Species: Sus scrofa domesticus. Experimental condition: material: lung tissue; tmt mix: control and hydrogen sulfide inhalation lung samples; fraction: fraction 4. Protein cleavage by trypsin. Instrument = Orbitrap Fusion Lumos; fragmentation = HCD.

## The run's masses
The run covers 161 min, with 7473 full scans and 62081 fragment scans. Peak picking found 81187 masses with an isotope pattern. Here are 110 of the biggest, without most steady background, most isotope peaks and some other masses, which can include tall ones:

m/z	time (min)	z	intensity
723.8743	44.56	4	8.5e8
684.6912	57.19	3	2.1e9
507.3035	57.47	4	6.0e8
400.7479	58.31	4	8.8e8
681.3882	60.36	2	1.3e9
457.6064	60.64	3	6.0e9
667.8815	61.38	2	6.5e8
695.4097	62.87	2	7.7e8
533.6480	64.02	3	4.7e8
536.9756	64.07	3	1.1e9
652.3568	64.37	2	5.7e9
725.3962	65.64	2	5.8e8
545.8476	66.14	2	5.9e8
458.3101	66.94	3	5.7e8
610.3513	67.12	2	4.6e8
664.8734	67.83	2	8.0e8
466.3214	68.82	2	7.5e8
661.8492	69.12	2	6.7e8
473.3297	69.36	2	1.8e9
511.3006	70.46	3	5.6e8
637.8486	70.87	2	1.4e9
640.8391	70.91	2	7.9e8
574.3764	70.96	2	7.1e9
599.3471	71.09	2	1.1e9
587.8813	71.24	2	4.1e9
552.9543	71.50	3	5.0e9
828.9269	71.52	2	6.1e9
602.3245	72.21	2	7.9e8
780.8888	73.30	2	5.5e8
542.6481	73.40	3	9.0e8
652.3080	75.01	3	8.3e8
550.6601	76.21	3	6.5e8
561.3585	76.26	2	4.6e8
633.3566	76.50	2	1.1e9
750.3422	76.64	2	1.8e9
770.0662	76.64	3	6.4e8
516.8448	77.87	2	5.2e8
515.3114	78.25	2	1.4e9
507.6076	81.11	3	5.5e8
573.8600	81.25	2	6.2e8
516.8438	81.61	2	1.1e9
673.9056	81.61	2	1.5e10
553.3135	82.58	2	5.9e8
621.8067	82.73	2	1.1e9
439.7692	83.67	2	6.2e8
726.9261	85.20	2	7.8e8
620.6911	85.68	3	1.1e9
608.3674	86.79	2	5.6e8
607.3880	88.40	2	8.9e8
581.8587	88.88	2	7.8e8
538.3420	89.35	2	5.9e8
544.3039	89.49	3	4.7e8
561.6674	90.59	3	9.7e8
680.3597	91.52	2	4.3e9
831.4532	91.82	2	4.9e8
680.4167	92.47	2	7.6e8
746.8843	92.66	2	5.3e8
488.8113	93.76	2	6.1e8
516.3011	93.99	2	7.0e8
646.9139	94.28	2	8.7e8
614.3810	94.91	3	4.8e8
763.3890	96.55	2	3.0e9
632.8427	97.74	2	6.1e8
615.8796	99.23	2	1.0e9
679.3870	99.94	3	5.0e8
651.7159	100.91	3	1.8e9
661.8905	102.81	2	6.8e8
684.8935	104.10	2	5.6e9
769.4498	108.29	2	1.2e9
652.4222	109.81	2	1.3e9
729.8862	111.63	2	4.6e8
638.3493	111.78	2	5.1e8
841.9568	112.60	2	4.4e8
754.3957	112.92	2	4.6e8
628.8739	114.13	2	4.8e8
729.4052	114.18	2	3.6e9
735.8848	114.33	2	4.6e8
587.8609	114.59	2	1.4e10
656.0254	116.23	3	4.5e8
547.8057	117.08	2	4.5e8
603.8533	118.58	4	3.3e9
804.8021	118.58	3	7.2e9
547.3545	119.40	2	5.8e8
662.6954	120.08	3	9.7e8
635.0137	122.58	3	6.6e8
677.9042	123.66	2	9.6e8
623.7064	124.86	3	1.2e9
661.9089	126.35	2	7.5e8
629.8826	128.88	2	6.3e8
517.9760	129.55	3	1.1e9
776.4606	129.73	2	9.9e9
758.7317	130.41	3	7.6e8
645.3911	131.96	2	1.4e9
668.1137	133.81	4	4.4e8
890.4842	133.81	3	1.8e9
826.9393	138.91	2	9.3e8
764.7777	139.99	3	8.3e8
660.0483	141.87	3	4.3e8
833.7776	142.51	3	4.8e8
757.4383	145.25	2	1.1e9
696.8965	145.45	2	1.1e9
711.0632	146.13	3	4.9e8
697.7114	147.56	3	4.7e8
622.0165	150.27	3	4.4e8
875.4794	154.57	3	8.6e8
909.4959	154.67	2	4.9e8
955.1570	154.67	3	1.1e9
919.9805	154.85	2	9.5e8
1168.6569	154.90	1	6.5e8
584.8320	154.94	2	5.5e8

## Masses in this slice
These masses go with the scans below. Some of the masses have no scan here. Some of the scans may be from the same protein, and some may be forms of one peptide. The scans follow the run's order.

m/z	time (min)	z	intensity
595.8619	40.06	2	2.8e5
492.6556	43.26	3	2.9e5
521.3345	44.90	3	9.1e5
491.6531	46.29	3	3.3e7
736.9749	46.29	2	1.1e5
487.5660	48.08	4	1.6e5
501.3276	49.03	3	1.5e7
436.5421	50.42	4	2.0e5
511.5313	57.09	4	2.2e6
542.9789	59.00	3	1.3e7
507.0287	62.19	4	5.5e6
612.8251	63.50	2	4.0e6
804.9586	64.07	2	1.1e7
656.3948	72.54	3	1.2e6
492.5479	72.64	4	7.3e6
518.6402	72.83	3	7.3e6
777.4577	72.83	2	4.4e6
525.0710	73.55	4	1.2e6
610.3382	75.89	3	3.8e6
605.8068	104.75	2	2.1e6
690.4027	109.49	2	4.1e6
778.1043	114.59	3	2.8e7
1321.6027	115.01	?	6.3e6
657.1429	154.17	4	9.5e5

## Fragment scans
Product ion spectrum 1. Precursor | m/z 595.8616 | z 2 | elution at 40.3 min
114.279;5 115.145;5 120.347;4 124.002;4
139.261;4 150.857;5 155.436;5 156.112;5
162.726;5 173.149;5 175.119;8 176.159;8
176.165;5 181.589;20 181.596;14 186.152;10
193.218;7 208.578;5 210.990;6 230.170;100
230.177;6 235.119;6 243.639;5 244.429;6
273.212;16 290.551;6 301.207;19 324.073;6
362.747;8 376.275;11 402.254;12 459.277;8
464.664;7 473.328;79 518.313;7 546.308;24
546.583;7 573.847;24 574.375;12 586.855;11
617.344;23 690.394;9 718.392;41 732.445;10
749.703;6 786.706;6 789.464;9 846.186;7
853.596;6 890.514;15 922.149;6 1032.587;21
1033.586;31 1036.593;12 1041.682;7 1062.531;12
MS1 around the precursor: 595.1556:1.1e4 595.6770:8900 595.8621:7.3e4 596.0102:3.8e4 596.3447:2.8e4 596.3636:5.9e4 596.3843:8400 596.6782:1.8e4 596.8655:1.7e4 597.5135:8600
Assigned peaks: 376.275 = y1, 473.328 = y2, 574.375 = y3, 732.445 = y5, 789.464 = y6, 890.514 = y7, 301.207 = b1, 402.254 = b2, 459.277 = b3, 546.308 = b4, 617.344 = b5, 718.392 = b6, 273.212 = a1, 518.313 = a4, 690.394 = a6, 586.855 = precursor-H2O 2+, 230.170 = tag ion
Ranked matches:
- (tmt)-ATGSATPK(tmt) (99%)

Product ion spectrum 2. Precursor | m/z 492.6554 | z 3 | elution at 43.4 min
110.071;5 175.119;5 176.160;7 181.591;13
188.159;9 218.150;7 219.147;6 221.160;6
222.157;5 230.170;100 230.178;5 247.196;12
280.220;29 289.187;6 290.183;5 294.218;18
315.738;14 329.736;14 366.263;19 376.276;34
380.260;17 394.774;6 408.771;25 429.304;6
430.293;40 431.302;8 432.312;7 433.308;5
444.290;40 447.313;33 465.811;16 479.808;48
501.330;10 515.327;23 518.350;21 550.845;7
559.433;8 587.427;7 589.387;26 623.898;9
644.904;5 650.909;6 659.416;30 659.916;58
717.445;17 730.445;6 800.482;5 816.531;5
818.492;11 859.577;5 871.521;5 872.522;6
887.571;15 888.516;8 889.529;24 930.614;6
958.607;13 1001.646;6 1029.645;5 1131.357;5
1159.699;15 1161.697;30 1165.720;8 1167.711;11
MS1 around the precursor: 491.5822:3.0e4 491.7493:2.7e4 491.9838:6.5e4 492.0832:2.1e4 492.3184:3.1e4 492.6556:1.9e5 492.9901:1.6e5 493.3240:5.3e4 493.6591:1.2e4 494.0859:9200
Assigned peaks: 376.276 = y1, 447.313 = y2, 518.350 = y3, 589.387 = y4, 717.445 = y6, 818.492 = y7, 889.529 = y8, 587.427 = b1, 294.218 = b1 2+, 329.736 = b2 2+, 380.260 = b3 2+, 816.531 = b4, 408.771 = b4 2+, 887.571 = b5, 444.290 = b5 2+, 958.607 = b6, 479.808 = b6 2+, 1029.645 = b7, 515.327 = b7 2+, 550.845 = b8 2+, 429.304 = y2-H2O, 800.482 = y7-H2O, 871.521 = y8-H2O, 559.433 = a1, 859.577 = a5, 930.614 = a6, 1001.646 = a7, 230.170 = tag ion
Ranked matches:
- (tmt)-K(tmt)ATGAAAAK(tmt) (99%)

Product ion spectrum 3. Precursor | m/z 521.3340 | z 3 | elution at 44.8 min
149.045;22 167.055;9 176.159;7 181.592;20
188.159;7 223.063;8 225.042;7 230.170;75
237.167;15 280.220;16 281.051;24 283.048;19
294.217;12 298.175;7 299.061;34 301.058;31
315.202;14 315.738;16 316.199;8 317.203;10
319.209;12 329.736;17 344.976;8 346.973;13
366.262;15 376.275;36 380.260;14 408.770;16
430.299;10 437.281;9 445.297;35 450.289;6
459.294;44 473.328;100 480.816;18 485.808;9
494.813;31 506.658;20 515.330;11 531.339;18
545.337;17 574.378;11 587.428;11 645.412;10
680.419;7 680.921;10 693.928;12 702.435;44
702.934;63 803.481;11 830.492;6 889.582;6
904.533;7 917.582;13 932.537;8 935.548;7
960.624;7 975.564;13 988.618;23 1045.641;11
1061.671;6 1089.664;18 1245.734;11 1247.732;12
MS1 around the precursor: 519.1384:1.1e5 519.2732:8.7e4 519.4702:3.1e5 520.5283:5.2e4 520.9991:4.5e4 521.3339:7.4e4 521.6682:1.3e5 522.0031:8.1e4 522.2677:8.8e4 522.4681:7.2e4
Assigned peaks: 376.275 = y1, 473.328 = y2, 237.167 = y2 2+, 574.378 = y3, 645.412 = y4, 803.481 = y6, 904.533 = y7, 975.564 = y8, 587.428 = b1, 294.217 = b1 2+, 329.736 = b2 2+, 380.260 = b3 2+, 408.770 = b4 2+, 917.582 = b5, 459.294 = b5 2+, 988.618 = b6, 494.813 = b6 2+, 1089.664 = b7, 545.337 = b7 2+, 450.289 = b5-H2O 2+, 485.808 = b6-H2O 2+, 889.582 = a5, 960.624 = a6, 1061.671 = a7, 515.330 = precursor-H2O 3+, 230.170 = tag ion
Ranked matches:
- (tmt)-K(tmt)ATGTATPK(tmt) (99%)

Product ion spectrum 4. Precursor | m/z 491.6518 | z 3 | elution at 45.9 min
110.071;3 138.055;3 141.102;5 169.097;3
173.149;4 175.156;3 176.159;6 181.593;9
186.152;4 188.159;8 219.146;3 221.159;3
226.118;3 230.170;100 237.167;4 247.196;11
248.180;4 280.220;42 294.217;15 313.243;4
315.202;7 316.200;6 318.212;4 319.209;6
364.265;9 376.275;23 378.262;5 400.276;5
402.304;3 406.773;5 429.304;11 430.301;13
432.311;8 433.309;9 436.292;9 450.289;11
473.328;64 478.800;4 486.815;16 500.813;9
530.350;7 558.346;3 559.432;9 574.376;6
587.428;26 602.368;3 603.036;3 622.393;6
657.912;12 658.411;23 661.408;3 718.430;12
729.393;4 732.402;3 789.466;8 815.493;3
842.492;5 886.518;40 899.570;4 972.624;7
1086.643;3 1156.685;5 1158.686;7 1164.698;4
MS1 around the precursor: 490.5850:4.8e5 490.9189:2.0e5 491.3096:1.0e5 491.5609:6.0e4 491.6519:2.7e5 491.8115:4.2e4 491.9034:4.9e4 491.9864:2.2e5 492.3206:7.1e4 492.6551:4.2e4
Assigned peaks: 376.275 = y1, 473.328 = y2, 237.167 = y2 2+, 574.376 = y3, 661.408 = y4, 718.430 = y5, 789.466 = y6, 886.518 = y7, 587.428 = b1, 294.217 = b1 2+, 378.262 = b3 2+, 406.773 = b4 2+, 899.570 = b5, 450.289 = b5 2+, 500.813 = b6 2+, 559.432 = a1, 226.118 = internal PAG, 230.170 = tag ion
Ranked matches:
- (tmt)-K(tmt)PAGSTPK(tmt) (99%)

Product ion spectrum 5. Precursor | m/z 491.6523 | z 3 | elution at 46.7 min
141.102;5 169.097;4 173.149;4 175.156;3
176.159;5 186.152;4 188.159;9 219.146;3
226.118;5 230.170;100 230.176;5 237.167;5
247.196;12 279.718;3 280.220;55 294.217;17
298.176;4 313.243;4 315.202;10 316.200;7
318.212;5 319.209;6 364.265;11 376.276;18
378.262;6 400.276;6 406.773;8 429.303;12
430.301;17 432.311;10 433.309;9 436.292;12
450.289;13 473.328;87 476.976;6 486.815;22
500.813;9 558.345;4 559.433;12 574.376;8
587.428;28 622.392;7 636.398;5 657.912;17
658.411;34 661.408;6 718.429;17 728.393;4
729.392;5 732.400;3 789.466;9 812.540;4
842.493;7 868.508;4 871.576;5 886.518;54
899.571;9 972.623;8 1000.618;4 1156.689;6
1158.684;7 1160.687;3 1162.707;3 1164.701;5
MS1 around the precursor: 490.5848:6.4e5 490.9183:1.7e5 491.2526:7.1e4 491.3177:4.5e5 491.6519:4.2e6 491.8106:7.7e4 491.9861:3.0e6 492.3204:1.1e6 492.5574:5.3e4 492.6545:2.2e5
The same precursor as scan 4. Shared peaks include that scan's y1, y2, y2 2+, y3, y4, y5, y6 and y7.
Assigned peaks: 376.276 = y1, 473.328 = y2, 237.167 = y2 2+, 574.376 = y3, 661.408 = y4, 718.429 = y5, 789.466 = y6, 886.518 = y7, 587.428 = b1, 294.217 = b1 2+, 378.262 = b3 2+, 812.540 = b4, 406.773 = b4 2+, 899.571 = b5, 450.289 = b5 2+, 1000.618 = b6, 500.813 = b6 2+, 868.508 = y7-H2O, 559.433 = a1, 871.576 = a5, 972.623 = a6, 226.118 = internal PAG, 230.170 = tag ion
Ranked matches:
- (tmt)-K(tmt)PAGSTPK(tmt) (99%)

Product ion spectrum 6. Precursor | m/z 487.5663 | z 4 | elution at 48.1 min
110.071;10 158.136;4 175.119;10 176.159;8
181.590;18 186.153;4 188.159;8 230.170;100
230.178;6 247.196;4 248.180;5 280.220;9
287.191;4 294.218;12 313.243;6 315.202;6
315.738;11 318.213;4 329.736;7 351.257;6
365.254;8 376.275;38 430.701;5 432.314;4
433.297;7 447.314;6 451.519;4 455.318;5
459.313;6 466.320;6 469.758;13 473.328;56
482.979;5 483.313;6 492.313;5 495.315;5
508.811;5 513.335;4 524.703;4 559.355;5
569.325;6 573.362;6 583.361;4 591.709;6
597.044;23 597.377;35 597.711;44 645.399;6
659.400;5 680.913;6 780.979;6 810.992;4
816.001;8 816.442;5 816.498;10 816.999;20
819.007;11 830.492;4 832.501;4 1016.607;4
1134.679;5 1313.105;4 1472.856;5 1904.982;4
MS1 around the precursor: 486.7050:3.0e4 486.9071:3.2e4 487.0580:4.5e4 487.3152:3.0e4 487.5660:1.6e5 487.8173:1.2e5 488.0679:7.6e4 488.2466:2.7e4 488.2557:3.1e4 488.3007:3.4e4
Assigned peaks: 376.275 = y1, 473.328 = y2, 466.320 = y4 2+, 559.355 = y6 2+, 645.399 = y8 2+, 680.913 = y9 2+, 294.218 = b1 2+, 329.736 = b2 2+, 365.254 = b3 2+, 1016.607 = b6, 508.811 = b6 2+, 492.313 = b8 3+, 455.318 = y2-H2O, 483.313 = precursor-NH3 4+, 230.170 = tag ion
Ranked matches:
- (tmt)-K(tmt)AATGETK(tmt)PK(tmt) (99%)

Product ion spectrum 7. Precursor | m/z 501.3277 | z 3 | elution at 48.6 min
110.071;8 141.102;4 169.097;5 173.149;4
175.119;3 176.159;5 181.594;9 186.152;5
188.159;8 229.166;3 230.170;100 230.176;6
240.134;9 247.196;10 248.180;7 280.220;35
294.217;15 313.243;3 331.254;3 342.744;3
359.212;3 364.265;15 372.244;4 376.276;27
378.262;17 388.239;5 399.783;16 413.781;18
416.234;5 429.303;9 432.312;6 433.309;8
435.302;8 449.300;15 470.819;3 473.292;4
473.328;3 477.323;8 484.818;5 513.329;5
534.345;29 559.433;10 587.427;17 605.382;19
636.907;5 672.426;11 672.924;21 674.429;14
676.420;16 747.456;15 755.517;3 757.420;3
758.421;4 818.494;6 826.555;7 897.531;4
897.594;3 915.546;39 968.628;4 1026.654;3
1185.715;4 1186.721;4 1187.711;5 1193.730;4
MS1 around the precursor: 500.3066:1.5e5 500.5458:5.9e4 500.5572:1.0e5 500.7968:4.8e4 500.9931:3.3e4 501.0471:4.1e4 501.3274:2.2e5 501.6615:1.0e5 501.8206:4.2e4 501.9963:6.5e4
Assigned peaks: 376.276 = y1, 477.323 = y2, 534.345 = y3, 605.382 = y4, 676.420 = y5, 747.456 = y6, 818.494 = y7, 915.546 = y8, 587.427 = b1, 294.217 = b1 2+, 342.744 = b2 2+, 755.517 = b3, 378.262 = b3 2+, 826.555 = b4, 413.781 = b4 2+, 897.594 = b5, 449.300 = b5 2+, 968.628 = b6, 484.818 = b6 2+, 513.329 = b7 2+, 897.531 = y8-H2O, 559.433 = a1, 141.102 = internal PA-CO, 169.097 = internal PA, 240.134 = internal PAA, 230.170 = tag ion
Ranked matches:
- (tmt)-K(tmt)PAAAAGTK(tmt) (99%)

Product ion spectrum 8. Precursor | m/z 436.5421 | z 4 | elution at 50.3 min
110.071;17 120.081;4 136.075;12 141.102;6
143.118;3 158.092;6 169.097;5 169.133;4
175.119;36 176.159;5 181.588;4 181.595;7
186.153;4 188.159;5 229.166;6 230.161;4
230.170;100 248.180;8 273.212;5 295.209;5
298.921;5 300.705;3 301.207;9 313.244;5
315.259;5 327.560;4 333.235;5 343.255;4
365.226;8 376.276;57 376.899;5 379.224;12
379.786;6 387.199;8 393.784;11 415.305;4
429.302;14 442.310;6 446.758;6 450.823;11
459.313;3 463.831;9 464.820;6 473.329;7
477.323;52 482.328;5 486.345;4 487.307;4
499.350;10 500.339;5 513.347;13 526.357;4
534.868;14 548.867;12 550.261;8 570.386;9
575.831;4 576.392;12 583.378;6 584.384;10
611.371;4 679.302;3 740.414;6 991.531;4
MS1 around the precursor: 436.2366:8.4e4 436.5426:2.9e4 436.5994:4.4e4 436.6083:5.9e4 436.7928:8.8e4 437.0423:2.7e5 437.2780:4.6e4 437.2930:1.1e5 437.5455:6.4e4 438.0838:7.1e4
Assigned peaks: 376.276 = y1, 477.323 = y2, 576.392 = y3, 429.302 = b2, 393.784 = b3 2+, 442.310 = b4 2+, 295.209 = b4 3+, 513.347 = b6 2+, 548.867 = b7 2+, 584.384 = b8 2+, 459.313 = y2-H2O, 230.161 = y2-H2O 2+, 526.357 = internal K(tmt)PA, 230.170 = tag ion
Ranked matches:
- AK(tmt)K(tmt)PAAAAVTK(tmt) (99%)

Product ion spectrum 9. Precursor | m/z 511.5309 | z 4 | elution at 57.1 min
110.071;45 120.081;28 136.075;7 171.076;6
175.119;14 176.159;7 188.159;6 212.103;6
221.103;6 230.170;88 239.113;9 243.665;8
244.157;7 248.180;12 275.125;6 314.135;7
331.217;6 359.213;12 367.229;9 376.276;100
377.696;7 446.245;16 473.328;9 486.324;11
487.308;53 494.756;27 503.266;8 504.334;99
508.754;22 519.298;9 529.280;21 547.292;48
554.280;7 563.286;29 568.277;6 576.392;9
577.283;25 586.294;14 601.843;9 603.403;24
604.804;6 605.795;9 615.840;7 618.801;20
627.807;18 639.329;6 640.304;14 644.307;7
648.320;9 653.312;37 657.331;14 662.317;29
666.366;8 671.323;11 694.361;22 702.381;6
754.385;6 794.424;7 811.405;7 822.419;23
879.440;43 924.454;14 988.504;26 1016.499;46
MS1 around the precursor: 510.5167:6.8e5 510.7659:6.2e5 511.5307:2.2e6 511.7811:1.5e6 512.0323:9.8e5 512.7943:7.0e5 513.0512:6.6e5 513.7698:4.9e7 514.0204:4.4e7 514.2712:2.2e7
Assigned peaks: 376.276 = y1, 504.334 = y2, 603.403 = y3, 359.213 = b1, 446.245 = b2, 547.292 = b3, 694.361 = b4, 822.419 = b5, 879.440 = b6, 1016.499 = b7, 508.754 = b7 2+, 577.283 = b8 2+, 627.807 = b9 2+, 671.323 = b10 2+, 486.324 = y2-H2O, 487.308 = y2-NH3, 244.157 = y2-NH3 2+, 666.366 = y10-H2O 2+, 529.280 = b3-H2O, 568.277 = b8-H2O 2+, 618.801 = b9-H2O 2+, 662.317 = b10-H2O 2+, 331.217 = a1, 519.298 = a3, 794.424 = a5, 988.504 = a7, 221.103 = internal HT-H2O, 239.113 = internal HT, 275.125 = internal HH, 110.071 = immonium H, 120.081 = immonium F, 230.170 = tag ion
Ranked matches:
- (tmt)-ESTFQGHHTSVVQK(tmt) (99%)

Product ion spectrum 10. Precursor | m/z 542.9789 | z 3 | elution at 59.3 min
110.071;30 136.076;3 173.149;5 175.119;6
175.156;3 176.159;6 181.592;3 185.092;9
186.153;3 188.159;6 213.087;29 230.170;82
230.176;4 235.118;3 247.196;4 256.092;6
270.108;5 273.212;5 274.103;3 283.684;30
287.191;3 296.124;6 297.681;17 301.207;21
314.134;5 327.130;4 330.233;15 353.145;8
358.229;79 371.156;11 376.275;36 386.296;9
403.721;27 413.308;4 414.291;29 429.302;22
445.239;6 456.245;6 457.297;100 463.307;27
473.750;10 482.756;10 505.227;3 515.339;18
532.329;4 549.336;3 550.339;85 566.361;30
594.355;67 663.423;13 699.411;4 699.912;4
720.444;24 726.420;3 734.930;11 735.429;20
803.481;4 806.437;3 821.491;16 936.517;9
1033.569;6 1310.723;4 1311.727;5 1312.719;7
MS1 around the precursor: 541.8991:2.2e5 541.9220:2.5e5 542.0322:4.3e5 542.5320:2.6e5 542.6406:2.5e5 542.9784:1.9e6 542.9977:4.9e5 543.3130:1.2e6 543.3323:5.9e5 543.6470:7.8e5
Assigned peaks: 376.275 = y1, 463.307 = y2, 550.339 = y3, 663.423 = y4, 720.444 = y5, 821.491 = y6, 936.517 = y7, 1033.569 = y8, 358.229 = b1, 457.297 = b2, 594.355 = b3, 297.681 = b3 2+, 806.437 = b5, 403.721 = b5 2+, 482.756 = b7 2+, 532.329 = y3-H2O, 803.481 = y6-H2O, 445.239 = b6-H2O 2+, 473.750 = b7-H2O 2+, 330.233 = a1, 429.302 = a2, 566.361 = a3, 185.092 = internal PD-CO, 213.087 = internal PD, 235.118 = internal HP, 256.092 = internal DTG-H2O, 274.103 = internal DTG, 296.124 = internal PDT-H2O, 314.134 = internal PDT, 371.156 = internal PDTG, 110.071 = immonium H, 230.170 = tag ion
Ranked matches:
- (tmt)-QVHPDTGISSK(tmt) (99%)

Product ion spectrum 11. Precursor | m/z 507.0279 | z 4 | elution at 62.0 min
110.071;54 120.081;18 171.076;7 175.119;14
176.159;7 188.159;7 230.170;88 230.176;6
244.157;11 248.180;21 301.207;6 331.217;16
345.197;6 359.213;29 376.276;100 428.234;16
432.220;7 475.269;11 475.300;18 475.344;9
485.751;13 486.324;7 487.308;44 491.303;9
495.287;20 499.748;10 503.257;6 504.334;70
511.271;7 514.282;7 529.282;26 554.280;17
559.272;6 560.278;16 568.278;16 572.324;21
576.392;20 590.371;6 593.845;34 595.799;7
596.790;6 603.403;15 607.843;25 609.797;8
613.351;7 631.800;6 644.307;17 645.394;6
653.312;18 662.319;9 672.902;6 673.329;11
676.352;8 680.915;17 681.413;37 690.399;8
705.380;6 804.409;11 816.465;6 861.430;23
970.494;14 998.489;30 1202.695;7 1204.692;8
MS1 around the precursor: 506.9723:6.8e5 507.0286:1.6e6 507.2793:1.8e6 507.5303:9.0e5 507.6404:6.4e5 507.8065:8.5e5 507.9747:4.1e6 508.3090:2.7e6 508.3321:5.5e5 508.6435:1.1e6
Compared with scan 9, the neutral mass is about 18.01 Da lighter. Shared peaks include that scan's b1, y1, y2 and y3. Moved by the same mass: scan 9's b2 to 428.234, b3 to 529.282, b4 to 676.352, b5 to 804.409, b6 to 861.430.
Assigned peaks: 376.276 = y1, 504.334 = y2, 603.403 = y3, 359.213 = b1, 428.234 = b2, 529.282 = b3, 676.352 = b4, 804.409 = b5, 861.430 = b6, 998.489 = b7, 499.748 = b7 2+, 568.278 = b8 2+, 662.319 = b10 2+, 486.324 = y2-H2O, 487.308 = y2-NH3, 244.157 = y2-NH3 2+, 511.271 = b3-H2O, 559.272 = b8-H2O 2+, 609.797 = b9-H2O 2+, 653.312 = b10-H2O 2+, 331.217 = a1, 970.494 = a7, 171.076 = internal S(-h2o)T, 110.071 = immonium H, 120.081 = immonium F, 230.170 = tag ion
Ranked matches:
- (tmt)-ES(-h2o)TFQGHHTSVVQK(tmt) (60%)
- (tmt)-EST(-h2o)FQGHHTSVVQK(tmt) (30%)
The peaks do not settle the modification site.

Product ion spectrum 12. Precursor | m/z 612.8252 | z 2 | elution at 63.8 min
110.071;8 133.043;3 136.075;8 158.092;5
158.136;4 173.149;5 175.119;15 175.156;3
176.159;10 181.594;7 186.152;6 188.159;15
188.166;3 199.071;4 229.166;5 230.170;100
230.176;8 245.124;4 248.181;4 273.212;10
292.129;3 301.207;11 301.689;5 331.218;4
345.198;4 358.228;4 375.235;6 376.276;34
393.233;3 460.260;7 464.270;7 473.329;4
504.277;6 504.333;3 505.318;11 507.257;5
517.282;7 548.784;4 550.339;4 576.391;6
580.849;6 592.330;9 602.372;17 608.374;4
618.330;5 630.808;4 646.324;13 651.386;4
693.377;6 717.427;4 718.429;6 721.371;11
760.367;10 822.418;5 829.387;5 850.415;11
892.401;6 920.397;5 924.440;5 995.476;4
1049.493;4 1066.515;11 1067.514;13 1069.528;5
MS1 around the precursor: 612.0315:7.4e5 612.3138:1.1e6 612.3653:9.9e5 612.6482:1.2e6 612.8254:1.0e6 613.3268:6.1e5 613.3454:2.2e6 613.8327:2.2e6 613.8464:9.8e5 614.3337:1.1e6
Assigned peaks: 175.119 = y1, 375.235 = y3, 504.277 = y4, 924.440 = y7, 301.207 = b1, 464.270 = b2, 592.330 = b3, 721.371 = b4, 850.415 = b5, 158.092 = y1-NH3, 245.124 = y2-NH3, 273.212 = a1, 693.377 = a4, 822.418 = a5, 136.075 = immonium Y, 230.170 = tag ion
Ranked matches:
- (tmt)-AYQEELSR (99%)
Looks chimeric with: (tmt)-TEGENC(cam)VNTPEK(tmt)/3 at m/z 612.65, with 376.276 = y1, 460.260 = b2, 505.318 = y2, 517.282 = b3, 602.372 = y3, 646.324 = b4, 760.367 = b5, 920.397 = b6

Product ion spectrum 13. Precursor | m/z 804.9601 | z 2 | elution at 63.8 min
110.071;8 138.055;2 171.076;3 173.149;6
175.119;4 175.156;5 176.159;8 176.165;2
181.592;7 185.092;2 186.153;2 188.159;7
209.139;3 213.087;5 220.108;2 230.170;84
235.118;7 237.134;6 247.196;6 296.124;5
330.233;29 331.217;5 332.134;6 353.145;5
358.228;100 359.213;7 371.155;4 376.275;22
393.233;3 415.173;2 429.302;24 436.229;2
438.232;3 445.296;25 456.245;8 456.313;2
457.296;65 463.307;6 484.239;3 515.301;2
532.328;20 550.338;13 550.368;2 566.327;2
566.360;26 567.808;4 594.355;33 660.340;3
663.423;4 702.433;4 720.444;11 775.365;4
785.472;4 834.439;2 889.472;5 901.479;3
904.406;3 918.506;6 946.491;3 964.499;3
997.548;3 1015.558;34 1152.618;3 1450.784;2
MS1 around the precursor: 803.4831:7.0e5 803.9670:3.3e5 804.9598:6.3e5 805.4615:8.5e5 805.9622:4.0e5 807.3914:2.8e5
Relative to scan 10, this peptide measures about 18.01 Da lighter. The peaks in common include that scan's b1, b2, b3, y1, y2, y3, y4 and y5. Moved by the same mass: scan 10's y7 to 918.506, y8 to 1015.558.
Assigned peaks: 376.275 = y1, 463.307 = y2, 550.338 = y3, 663.423 = y4, 720.444 = y5, 918.506 = y7, 1015.558 = y8, 1152.618 = y9, 358.228 = b1, 457.296 = b2, 594.355 = b3, 889.472 = b6, 946.491 = b7, 445.296 = y2-H2O, 532.328 = y3-H2O, 702.433 = y5-H2O, 785.472 = y6-H2O, 901.479 = y7-NH3, 997.548 = y8-H2O, 567.808 = y9-H2O 2+, 436.229 = b6-H2O 2+, 330.233 = a1, 429.302 = a2, 566.360 = a3, 185.092 = internal PD-CO, 209.139 = internal VH-CO, 213.087 = internal PD, 235.118 = internal HP, 237.134 = internal VH, 296.124 = internal PDT(-h2o), 353.145 = internal PDT(-h2o)G, 110.071 = immonium H, 230.170 = tag ion
Ranked matches:
- (tmt)-QVHPDT(-h2o)GISSK(tmt) (60%)
- (tmt)-QVHPDTGIS(-h2o)SK(tmt) (10%)
- (tmt)-QVHPDTGISS(-h2o)K(tmt) (10%)
- (tmt)-QVHPD(-h2o)TGISSK(tmt) (5%)
The peaks do not settle the modification site.

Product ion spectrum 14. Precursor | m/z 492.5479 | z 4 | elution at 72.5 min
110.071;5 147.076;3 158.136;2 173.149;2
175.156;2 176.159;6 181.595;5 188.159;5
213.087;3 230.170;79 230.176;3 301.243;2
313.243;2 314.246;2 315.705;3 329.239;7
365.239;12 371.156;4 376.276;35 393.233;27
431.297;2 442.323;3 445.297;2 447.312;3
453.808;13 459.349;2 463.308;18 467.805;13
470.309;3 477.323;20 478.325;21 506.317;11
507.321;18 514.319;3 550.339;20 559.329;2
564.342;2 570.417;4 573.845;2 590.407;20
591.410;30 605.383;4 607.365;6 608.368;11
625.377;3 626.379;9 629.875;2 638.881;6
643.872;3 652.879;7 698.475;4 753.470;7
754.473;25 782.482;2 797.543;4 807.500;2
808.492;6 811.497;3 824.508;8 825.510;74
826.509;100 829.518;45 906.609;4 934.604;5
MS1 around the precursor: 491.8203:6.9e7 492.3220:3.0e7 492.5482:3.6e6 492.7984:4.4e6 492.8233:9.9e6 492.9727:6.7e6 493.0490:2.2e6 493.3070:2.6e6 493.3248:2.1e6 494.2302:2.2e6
Relative to scan 10, this peptide measures about 340.25 Da heavier. The peaks in common include that scan's y1, y2 and y3. Shifted by that mass, divided by the ion's charge: that scan's b1 to 698.475 (b4 here), b2 to 797.543 (b5 here), b3 to 934.604 (b6 here), b3 2+ to 467.805 (b6 2+ here), b5 2+ to 573.845 (b8 2+ here).
Assigned peaks: 376.276 = y1, 463.308 = y2, 550.339 = y3, 570.417 = b3, 698.475 = b4, 797.543 = b5, 934.604 = b6, 467.805 = b6 2+, 573.845 = b8 2+, 652.879 = b10 2+, 445.297 = y2-H2O, 507.321 = b7-H2O 2+, 643.872 = b10-H2O 2+, 906.609 = a6, 110.071 = immonium H, 230.170 = tag ion
Ranked matches:
- VLK(tmt)QVHPDTGISSK(tmt) (99%)

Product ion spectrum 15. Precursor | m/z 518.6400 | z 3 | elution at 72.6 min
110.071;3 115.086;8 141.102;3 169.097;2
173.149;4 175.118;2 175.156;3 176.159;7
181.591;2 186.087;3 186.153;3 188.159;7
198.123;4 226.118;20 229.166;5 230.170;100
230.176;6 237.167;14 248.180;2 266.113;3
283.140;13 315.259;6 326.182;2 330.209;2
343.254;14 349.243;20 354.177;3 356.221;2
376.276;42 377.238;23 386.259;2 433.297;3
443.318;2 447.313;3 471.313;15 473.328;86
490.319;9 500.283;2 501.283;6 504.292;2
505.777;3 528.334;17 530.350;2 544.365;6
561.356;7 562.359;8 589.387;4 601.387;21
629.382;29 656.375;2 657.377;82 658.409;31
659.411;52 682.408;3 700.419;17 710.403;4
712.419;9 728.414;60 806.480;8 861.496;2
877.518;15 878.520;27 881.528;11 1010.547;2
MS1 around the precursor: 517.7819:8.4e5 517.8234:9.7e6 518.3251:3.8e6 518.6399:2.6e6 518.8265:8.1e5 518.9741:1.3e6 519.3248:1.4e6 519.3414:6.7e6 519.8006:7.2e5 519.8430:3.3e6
Assigned peaks: 376.276 = y1, 473.328 = y2, 237.167 = y2 2+, 544.365 = y3, 601.387 = y4, 343.254 = b1, 471.313 = b2, 528.334 = b3, 657.377 = b4, 728.414 = b5, 1010.547 = b8, 712.419 = y5-NH3, 710.403 = b5-H2O, 315.259 = a1, 443.318 = a2, 629.382 = a4, 700.419 = a5, 141.102 = internal AP-CO, 169.097 = internal AP, 186.087 = internal QG, 198.123 = internal PQ-CO, 226.118 = internal PQ, 283.140 = internal PQG, 354.177 = internal APQG, 230.170 = tag ion
Ranked matches:
- (tmt)-LQGEAPQGAPK(tmt) (99%)

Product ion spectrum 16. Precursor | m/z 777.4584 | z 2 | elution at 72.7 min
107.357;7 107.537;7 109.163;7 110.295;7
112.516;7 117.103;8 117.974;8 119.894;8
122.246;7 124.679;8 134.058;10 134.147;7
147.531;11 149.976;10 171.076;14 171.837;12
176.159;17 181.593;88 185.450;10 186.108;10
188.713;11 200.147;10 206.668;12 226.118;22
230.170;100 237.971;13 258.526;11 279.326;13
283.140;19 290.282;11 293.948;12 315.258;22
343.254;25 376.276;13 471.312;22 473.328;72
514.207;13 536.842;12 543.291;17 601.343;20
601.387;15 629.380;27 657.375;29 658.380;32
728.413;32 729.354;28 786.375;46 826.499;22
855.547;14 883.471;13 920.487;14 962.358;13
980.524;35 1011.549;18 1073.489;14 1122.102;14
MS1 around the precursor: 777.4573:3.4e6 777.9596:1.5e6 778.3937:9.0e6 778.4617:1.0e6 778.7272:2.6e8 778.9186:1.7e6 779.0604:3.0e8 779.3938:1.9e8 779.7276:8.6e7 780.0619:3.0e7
The same neutral mass as scan 15, at another charge and at about the same time. The peaks in common include scan 15's b1, b2, b4, b5, y1, y2 and y4.
Assigned peaks: 376.276 = y1, 473.328 = y2, 601.387 = y4, 826.499 = y6, 343.254 = b1, 471.312 = b2, 657.375 = b4, 728.413 = b5, 315.258 = a1, 629.380 = a4, 226.118 = internal GAP, 283.140 = internal PQG, 230.170 = tag ion
Ranked matches:
- (tmt)-LQGEAPQGAPK(tmt) (99%)

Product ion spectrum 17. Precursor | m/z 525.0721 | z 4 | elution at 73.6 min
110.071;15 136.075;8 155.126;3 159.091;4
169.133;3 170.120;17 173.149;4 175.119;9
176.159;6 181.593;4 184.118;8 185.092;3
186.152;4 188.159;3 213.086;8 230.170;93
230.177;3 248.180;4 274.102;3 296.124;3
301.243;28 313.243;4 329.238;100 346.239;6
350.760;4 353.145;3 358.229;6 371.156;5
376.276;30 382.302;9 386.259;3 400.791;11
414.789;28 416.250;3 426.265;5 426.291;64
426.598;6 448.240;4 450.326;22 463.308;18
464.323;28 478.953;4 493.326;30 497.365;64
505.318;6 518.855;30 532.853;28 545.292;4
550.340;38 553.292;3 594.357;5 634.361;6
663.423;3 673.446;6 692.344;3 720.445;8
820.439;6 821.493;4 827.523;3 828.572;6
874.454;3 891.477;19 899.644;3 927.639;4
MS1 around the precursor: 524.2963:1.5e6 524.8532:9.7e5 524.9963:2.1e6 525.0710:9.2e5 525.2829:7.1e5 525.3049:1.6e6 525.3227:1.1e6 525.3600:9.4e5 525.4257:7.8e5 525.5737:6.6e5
Relative to scan 14, this peptide measures about 130.10 Da heavier. Recurring here: scan 14's y1, y2 and y3. Shifted by that mass, divided by the ion's charge: that scan's b4 to 828.572 (b3 here), b5 to 927.639 (b4 here), b6 2+ to 532.853 (b5 2+ here).
Assigned peaks: 376.276 = y1, 463.308 = y2, 550.340 = y3, 663.423 = y4, 720.445 = y5, 821.493 = y6, 350.760 = b2 2+, 828.572 = b3, 414.789 = b3 2+, 927.639 = b4, 464.323 = b4 2+, 532.853 = b5 2+, 426.265 = b7 3+, 478.953 = b9 3+, 899.644 = a4, 274.102 = internal DTG, 371.156 = internal PDTG, 110.071 = immonium H, 230.170 = tag ion, 426.598 = b7 3+ isotope
Ranked matches:
- (tmt)-LK(tmt)QVHPDTGISSK(tmt) (99%)

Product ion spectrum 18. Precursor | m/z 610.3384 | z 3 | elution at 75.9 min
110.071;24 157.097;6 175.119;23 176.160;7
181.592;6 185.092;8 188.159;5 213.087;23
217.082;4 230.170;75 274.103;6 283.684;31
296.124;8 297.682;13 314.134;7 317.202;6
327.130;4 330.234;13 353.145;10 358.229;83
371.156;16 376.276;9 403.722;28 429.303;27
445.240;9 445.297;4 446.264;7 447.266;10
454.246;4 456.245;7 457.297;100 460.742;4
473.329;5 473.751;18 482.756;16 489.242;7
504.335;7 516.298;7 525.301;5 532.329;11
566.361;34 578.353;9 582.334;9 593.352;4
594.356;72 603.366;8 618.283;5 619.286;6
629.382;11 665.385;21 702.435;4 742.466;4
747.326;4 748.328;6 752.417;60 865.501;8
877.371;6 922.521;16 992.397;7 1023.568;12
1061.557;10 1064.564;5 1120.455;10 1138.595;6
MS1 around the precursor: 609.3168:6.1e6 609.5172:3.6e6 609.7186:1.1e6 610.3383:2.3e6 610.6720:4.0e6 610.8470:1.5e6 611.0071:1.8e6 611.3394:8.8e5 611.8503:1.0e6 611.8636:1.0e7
Compared with scan 10, the neutral mass is about 202.08 Da heavier. Recurring here: that scan's b1, b2, b3, b3 2+, b5 2+ and b7 2+. Moved by the same mass: that scan's y1 to 578.353 (y3 here), y2 to 665.385 (y4 here), y3 to 752.417 (y5 here), y4 to 865.501 (y6 here), y5 to 922.521 (y7 here).
Assigned peaks: 578.353 = y3, 665.385 = y4, 752.417 = y5, 865.501 = y6, 922.521 = y7, 1023.568 = y8, 1138.595 = y9, 358.229 = b1, 457.297 = b2, 594.356 = b3, 297.682 = b3 2+, 403.722 = b5 2+, 454.246 = b6 2+, 482.756 = b7 2+, 445.240 = b6-H2O 2+, 473.751 = b7-H2O 2+, 330.234 = a1, 429.303 = a2, 566.361 = a3, 185.092 = internal PD-CO, 213.087 = internal PD, 217.082 = internal DT, 274.103 = internal DTG, 296.124 = internal PDT-H2O, 314.134 = internal PDT, 371.156 = internal PDTG, 445.297 = internal SK(tmt), 532.329 = internal SSK(tmt), 603.366 = internal SSK(tmt)A, 110.071 = immonium H, 230.170 = tag ion
Ranked matches:
- (tmt)-QVHPDTGISSK(tmt)AM (99%)

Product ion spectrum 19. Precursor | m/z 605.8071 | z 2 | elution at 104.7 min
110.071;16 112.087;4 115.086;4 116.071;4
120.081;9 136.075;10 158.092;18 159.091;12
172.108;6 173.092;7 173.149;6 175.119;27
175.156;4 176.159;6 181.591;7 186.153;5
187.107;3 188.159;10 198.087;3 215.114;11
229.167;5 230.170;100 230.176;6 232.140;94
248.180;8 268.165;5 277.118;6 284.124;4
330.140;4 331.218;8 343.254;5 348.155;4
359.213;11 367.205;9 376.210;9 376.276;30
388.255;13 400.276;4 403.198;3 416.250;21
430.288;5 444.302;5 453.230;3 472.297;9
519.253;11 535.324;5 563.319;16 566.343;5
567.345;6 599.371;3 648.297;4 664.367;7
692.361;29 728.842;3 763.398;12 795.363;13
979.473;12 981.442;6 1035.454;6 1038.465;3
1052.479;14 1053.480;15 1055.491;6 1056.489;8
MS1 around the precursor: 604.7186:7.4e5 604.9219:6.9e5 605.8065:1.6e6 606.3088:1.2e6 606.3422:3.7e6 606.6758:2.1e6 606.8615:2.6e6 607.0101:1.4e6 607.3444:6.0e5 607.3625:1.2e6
Assigned peaks: 175.119 = y1, 232.140 = y2, 519.253 = y5, 648.297 = y6, 795.363 = y7, 416.250 = b1, 563.319 = b2, 692.361 = b3, 763.398 = b4, 979.473 = b6, 158.092 = y1-NH3, 215.114 = y2-NH3, 330.140 = y3-NH3, 388.255 = a1, 535.324 = a2, 664.367 = a3, 173.092 = internal AT, 277.118 = internal FE, 348.155 = internal FEA, 112.087 = immonium R-NH3, 120.081 = immonium F, 159.091 = immonium W, 230.170 = tag ion
Ranked matches:
- (tmt)-WFEATDGR (99%)

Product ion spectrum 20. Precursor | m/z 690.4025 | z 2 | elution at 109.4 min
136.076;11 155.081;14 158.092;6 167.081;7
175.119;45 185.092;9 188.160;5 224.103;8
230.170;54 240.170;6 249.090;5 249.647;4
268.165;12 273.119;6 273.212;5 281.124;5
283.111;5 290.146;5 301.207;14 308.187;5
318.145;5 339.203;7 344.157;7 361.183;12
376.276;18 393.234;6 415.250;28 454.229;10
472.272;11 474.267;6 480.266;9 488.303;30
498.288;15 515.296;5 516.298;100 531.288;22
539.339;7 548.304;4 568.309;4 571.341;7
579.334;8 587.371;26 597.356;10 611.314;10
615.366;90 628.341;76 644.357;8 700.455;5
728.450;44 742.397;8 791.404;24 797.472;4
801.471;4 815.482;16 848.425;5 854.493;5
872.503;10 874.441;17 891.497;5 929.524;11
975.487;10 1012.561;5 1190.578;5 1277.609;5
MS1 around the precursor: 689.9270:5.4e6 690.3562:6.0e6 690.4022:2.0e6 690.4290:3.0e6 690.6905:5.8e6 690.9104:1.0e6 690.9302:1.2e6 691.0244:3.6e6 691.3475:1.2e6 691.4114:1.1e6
Assigned peaks: 376.276 = y1, 539.339 = y2, 801.471 = y4, 393.234 = b1, 480.266 = b2, 579.334 = b3, 742.397 = b4, 136.076 = immonium Y, 230.170 = tag ion
Ranked matches:
- (tmt)-YSVYVYK(tmt) (70%)

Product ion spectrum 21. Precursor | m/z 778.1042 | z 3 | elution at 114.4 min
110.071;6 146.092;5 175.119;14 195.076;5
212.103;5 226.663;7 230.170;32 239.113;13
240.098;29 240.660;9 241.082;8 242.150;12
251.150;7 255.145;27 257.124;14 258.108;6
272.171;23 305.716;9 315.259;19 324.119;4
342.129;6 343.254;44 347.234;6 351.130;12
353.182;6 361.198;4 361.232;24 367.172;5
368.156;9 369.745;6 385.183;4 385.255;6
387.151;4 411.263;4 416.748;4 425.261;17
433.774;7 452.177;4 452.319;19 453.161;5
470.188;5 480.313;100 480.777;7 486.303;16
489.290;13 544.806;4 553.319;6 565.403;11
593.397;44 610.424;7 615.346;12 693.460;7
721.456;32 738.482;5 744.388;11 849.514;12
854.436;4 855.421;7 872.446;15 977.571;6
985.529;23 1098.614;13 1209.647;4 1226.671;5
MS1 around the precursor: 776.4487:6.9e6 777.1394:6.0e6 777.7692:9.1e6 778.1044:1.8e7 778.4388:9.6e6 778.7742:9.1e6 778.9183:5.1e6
Assigned peaks: no assignments
Ranked matches: unidentified
A peptide near this m/z would explain some peaks: (tmt)-IHLQQQQQLLQEETLPR/3 at m/z 777.77, with 175.119 = y1, 272.171 = y2, 385.255 = y3, 480.313 = b2, 486.303 = y4, 593.397 = b3, 615.346 = y5, 721.456 = b4, 744.388 = y6, 849.514 = b5, 872.446 = y7, 977.571 = b6, 985.529 = y8, 1098.614 = y9, 1226.671 = y10

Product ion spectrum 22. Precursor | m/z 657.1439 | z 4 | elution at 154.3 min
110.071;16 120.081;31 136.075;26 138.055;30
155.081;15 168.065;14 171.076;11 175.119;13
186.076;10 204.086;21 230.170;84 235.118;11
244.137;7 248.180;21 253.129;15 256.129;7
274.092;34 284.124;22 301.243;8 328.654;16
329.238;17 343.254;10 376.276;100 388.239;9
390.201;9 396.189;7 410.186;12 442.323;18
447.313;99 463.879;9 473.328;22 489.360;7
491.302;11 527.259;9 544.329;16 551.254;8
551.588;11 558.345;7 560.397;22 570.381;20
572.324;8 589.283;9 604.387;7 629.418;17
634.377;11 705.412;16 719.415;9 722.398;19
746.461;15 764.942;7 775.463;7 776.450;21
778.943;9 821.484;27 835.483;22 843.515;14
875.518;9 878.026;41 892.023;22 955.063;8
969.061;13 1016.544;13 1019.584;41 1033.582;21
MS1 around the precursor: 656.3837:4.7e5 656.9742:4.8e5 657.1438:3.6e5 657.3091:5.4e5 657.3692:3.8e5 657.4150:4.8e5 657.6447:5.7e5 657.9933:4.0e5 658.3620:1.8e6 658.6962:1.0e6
Assigned peaks: 376.276 = y1, 447.313 = y2, 560.397 = y3, 746.461 = y5, 843.515 = y6, 775.463 = y19 3+, 1016.544 = b9, 722.398 = b13 2+, 778.943 = b14 2+, 835.483 = b15 2+, 892.023 = b16 2+, 969.061 = b18 2+, 1033.582 = b19 2+, 171.076 = b2-H2O, 284.124 = internal PGE, 230.170 = tag ion
Ranked matches:
- STITSREIQTAVRLLLPGELAK(tmt) (55%)
- STLTSREIQTAVRLLLPGELAK(tmt) (40%)
I/L variants: identical fragment masses.

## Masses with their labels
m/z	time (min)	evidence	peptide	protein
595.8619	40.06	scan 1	(tmt)-ATGSATPK(tmt)	a variant or close relative of H2BC9
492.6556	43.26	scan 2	(tmt)-K(tmt)ATGAAAAK(tmt)	a variant or close relative of H2BC9
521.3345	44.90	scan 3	(tmt)-K(tmt)ATGTATPK(tmt)	a variant or close relative of H2BC9
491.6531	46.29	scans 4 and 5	(tmt)-K(tmt)PAGSTPK(tmt)	a variant or close relative of H2BC9
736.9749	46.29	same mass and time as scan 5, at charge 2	(tmt)-K(tmt)PAGSTPK(tmt)	a variant or close relative of H2BC9
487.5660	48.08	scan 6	(tmt)-K(tmt)AATGETK(tmt)PK(tmt)	a variant or close relative of H2BC9
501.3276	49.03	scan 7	(tmt)-K(tmt)PAAAAGTK(tmt)	H2BC9
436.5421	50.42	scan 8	AK(tmt)K(tmt)PAAAAVTK(tmt)	a variant or close relative of H2BC9
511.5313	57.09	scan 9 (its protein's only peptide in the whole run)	(tmt)-ESTFQGHHTSVVQK(tmt)	MT-CO3 (rests on one peptide)
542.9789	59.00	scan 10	(tmt)-QVHPDTGISSK(tmt)	H2BC9
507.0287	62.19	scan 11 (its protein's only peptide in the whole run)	(tmt)-ES(-h2o)TFQGHHTSVVQK(tmt) (site uncertain)	MT-CO3 (rests on one peptide)
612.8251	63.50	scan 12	(tmt)-AYQEELSR	PH domain-containing protein (A0A8D1FPT2)
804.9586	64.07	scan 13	(tmt)-QVHPDT(-h2o)GISSK(tmt) (site uncertain)	H2BC9
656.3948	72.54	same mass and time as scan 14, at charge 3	VLK(tmt)QVHPDTGISSK(tmt)	H2BC9
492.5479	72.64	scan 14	VLK(tmt)QVHPDTGISSK(tmt)	H2BC9
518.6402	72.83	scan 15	(tmt)-LQGEAPQGAPK(tmt)	PH domain-containing protein (A0A8D1FPT2)
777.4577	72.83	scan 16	(tmt)-LQGEAPQGAPK(tmt)	PH domain-containing protein (A0A8D1FPT2)
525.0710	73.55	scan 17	(tmt)-LK(tmt)QVHPDTGISSK(tmt)	H2BC9
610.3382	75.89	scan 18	(tmt)-QVHPDTGISSK(tmt)AM	H2BC9
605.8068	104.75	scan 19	(tmt)-WFEATDGR	PH domain-containing protein (A0A8D1FPT2)
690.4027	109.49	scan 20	(tmt)-YSVYVYK(tmt) (uncertain)	H2BC9, if the peptide is right
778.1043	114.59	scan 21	unknown	-
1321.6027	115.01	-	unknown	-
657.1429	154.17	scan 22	STITSREIQTAVRLLLPGELAK(tmt) (I or L uncertain)	H2BC9

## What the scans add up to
- Scans 1, 2, 3, 4, 5, 6, 7, 8, 10, 13, 14, 17, 18 and 22: 12 peptides of Histone H2B (H2BC9, A0A8D0R4J0) or of its close relatives. Scan 20 may belong here too.
- Scans 12, 15, 16 and 19: 3 peptides of PH domain-containing protein (A0A8D1FPT2). These scans cover residues 271-278, 366-376 and 447-454 of its 647 residues.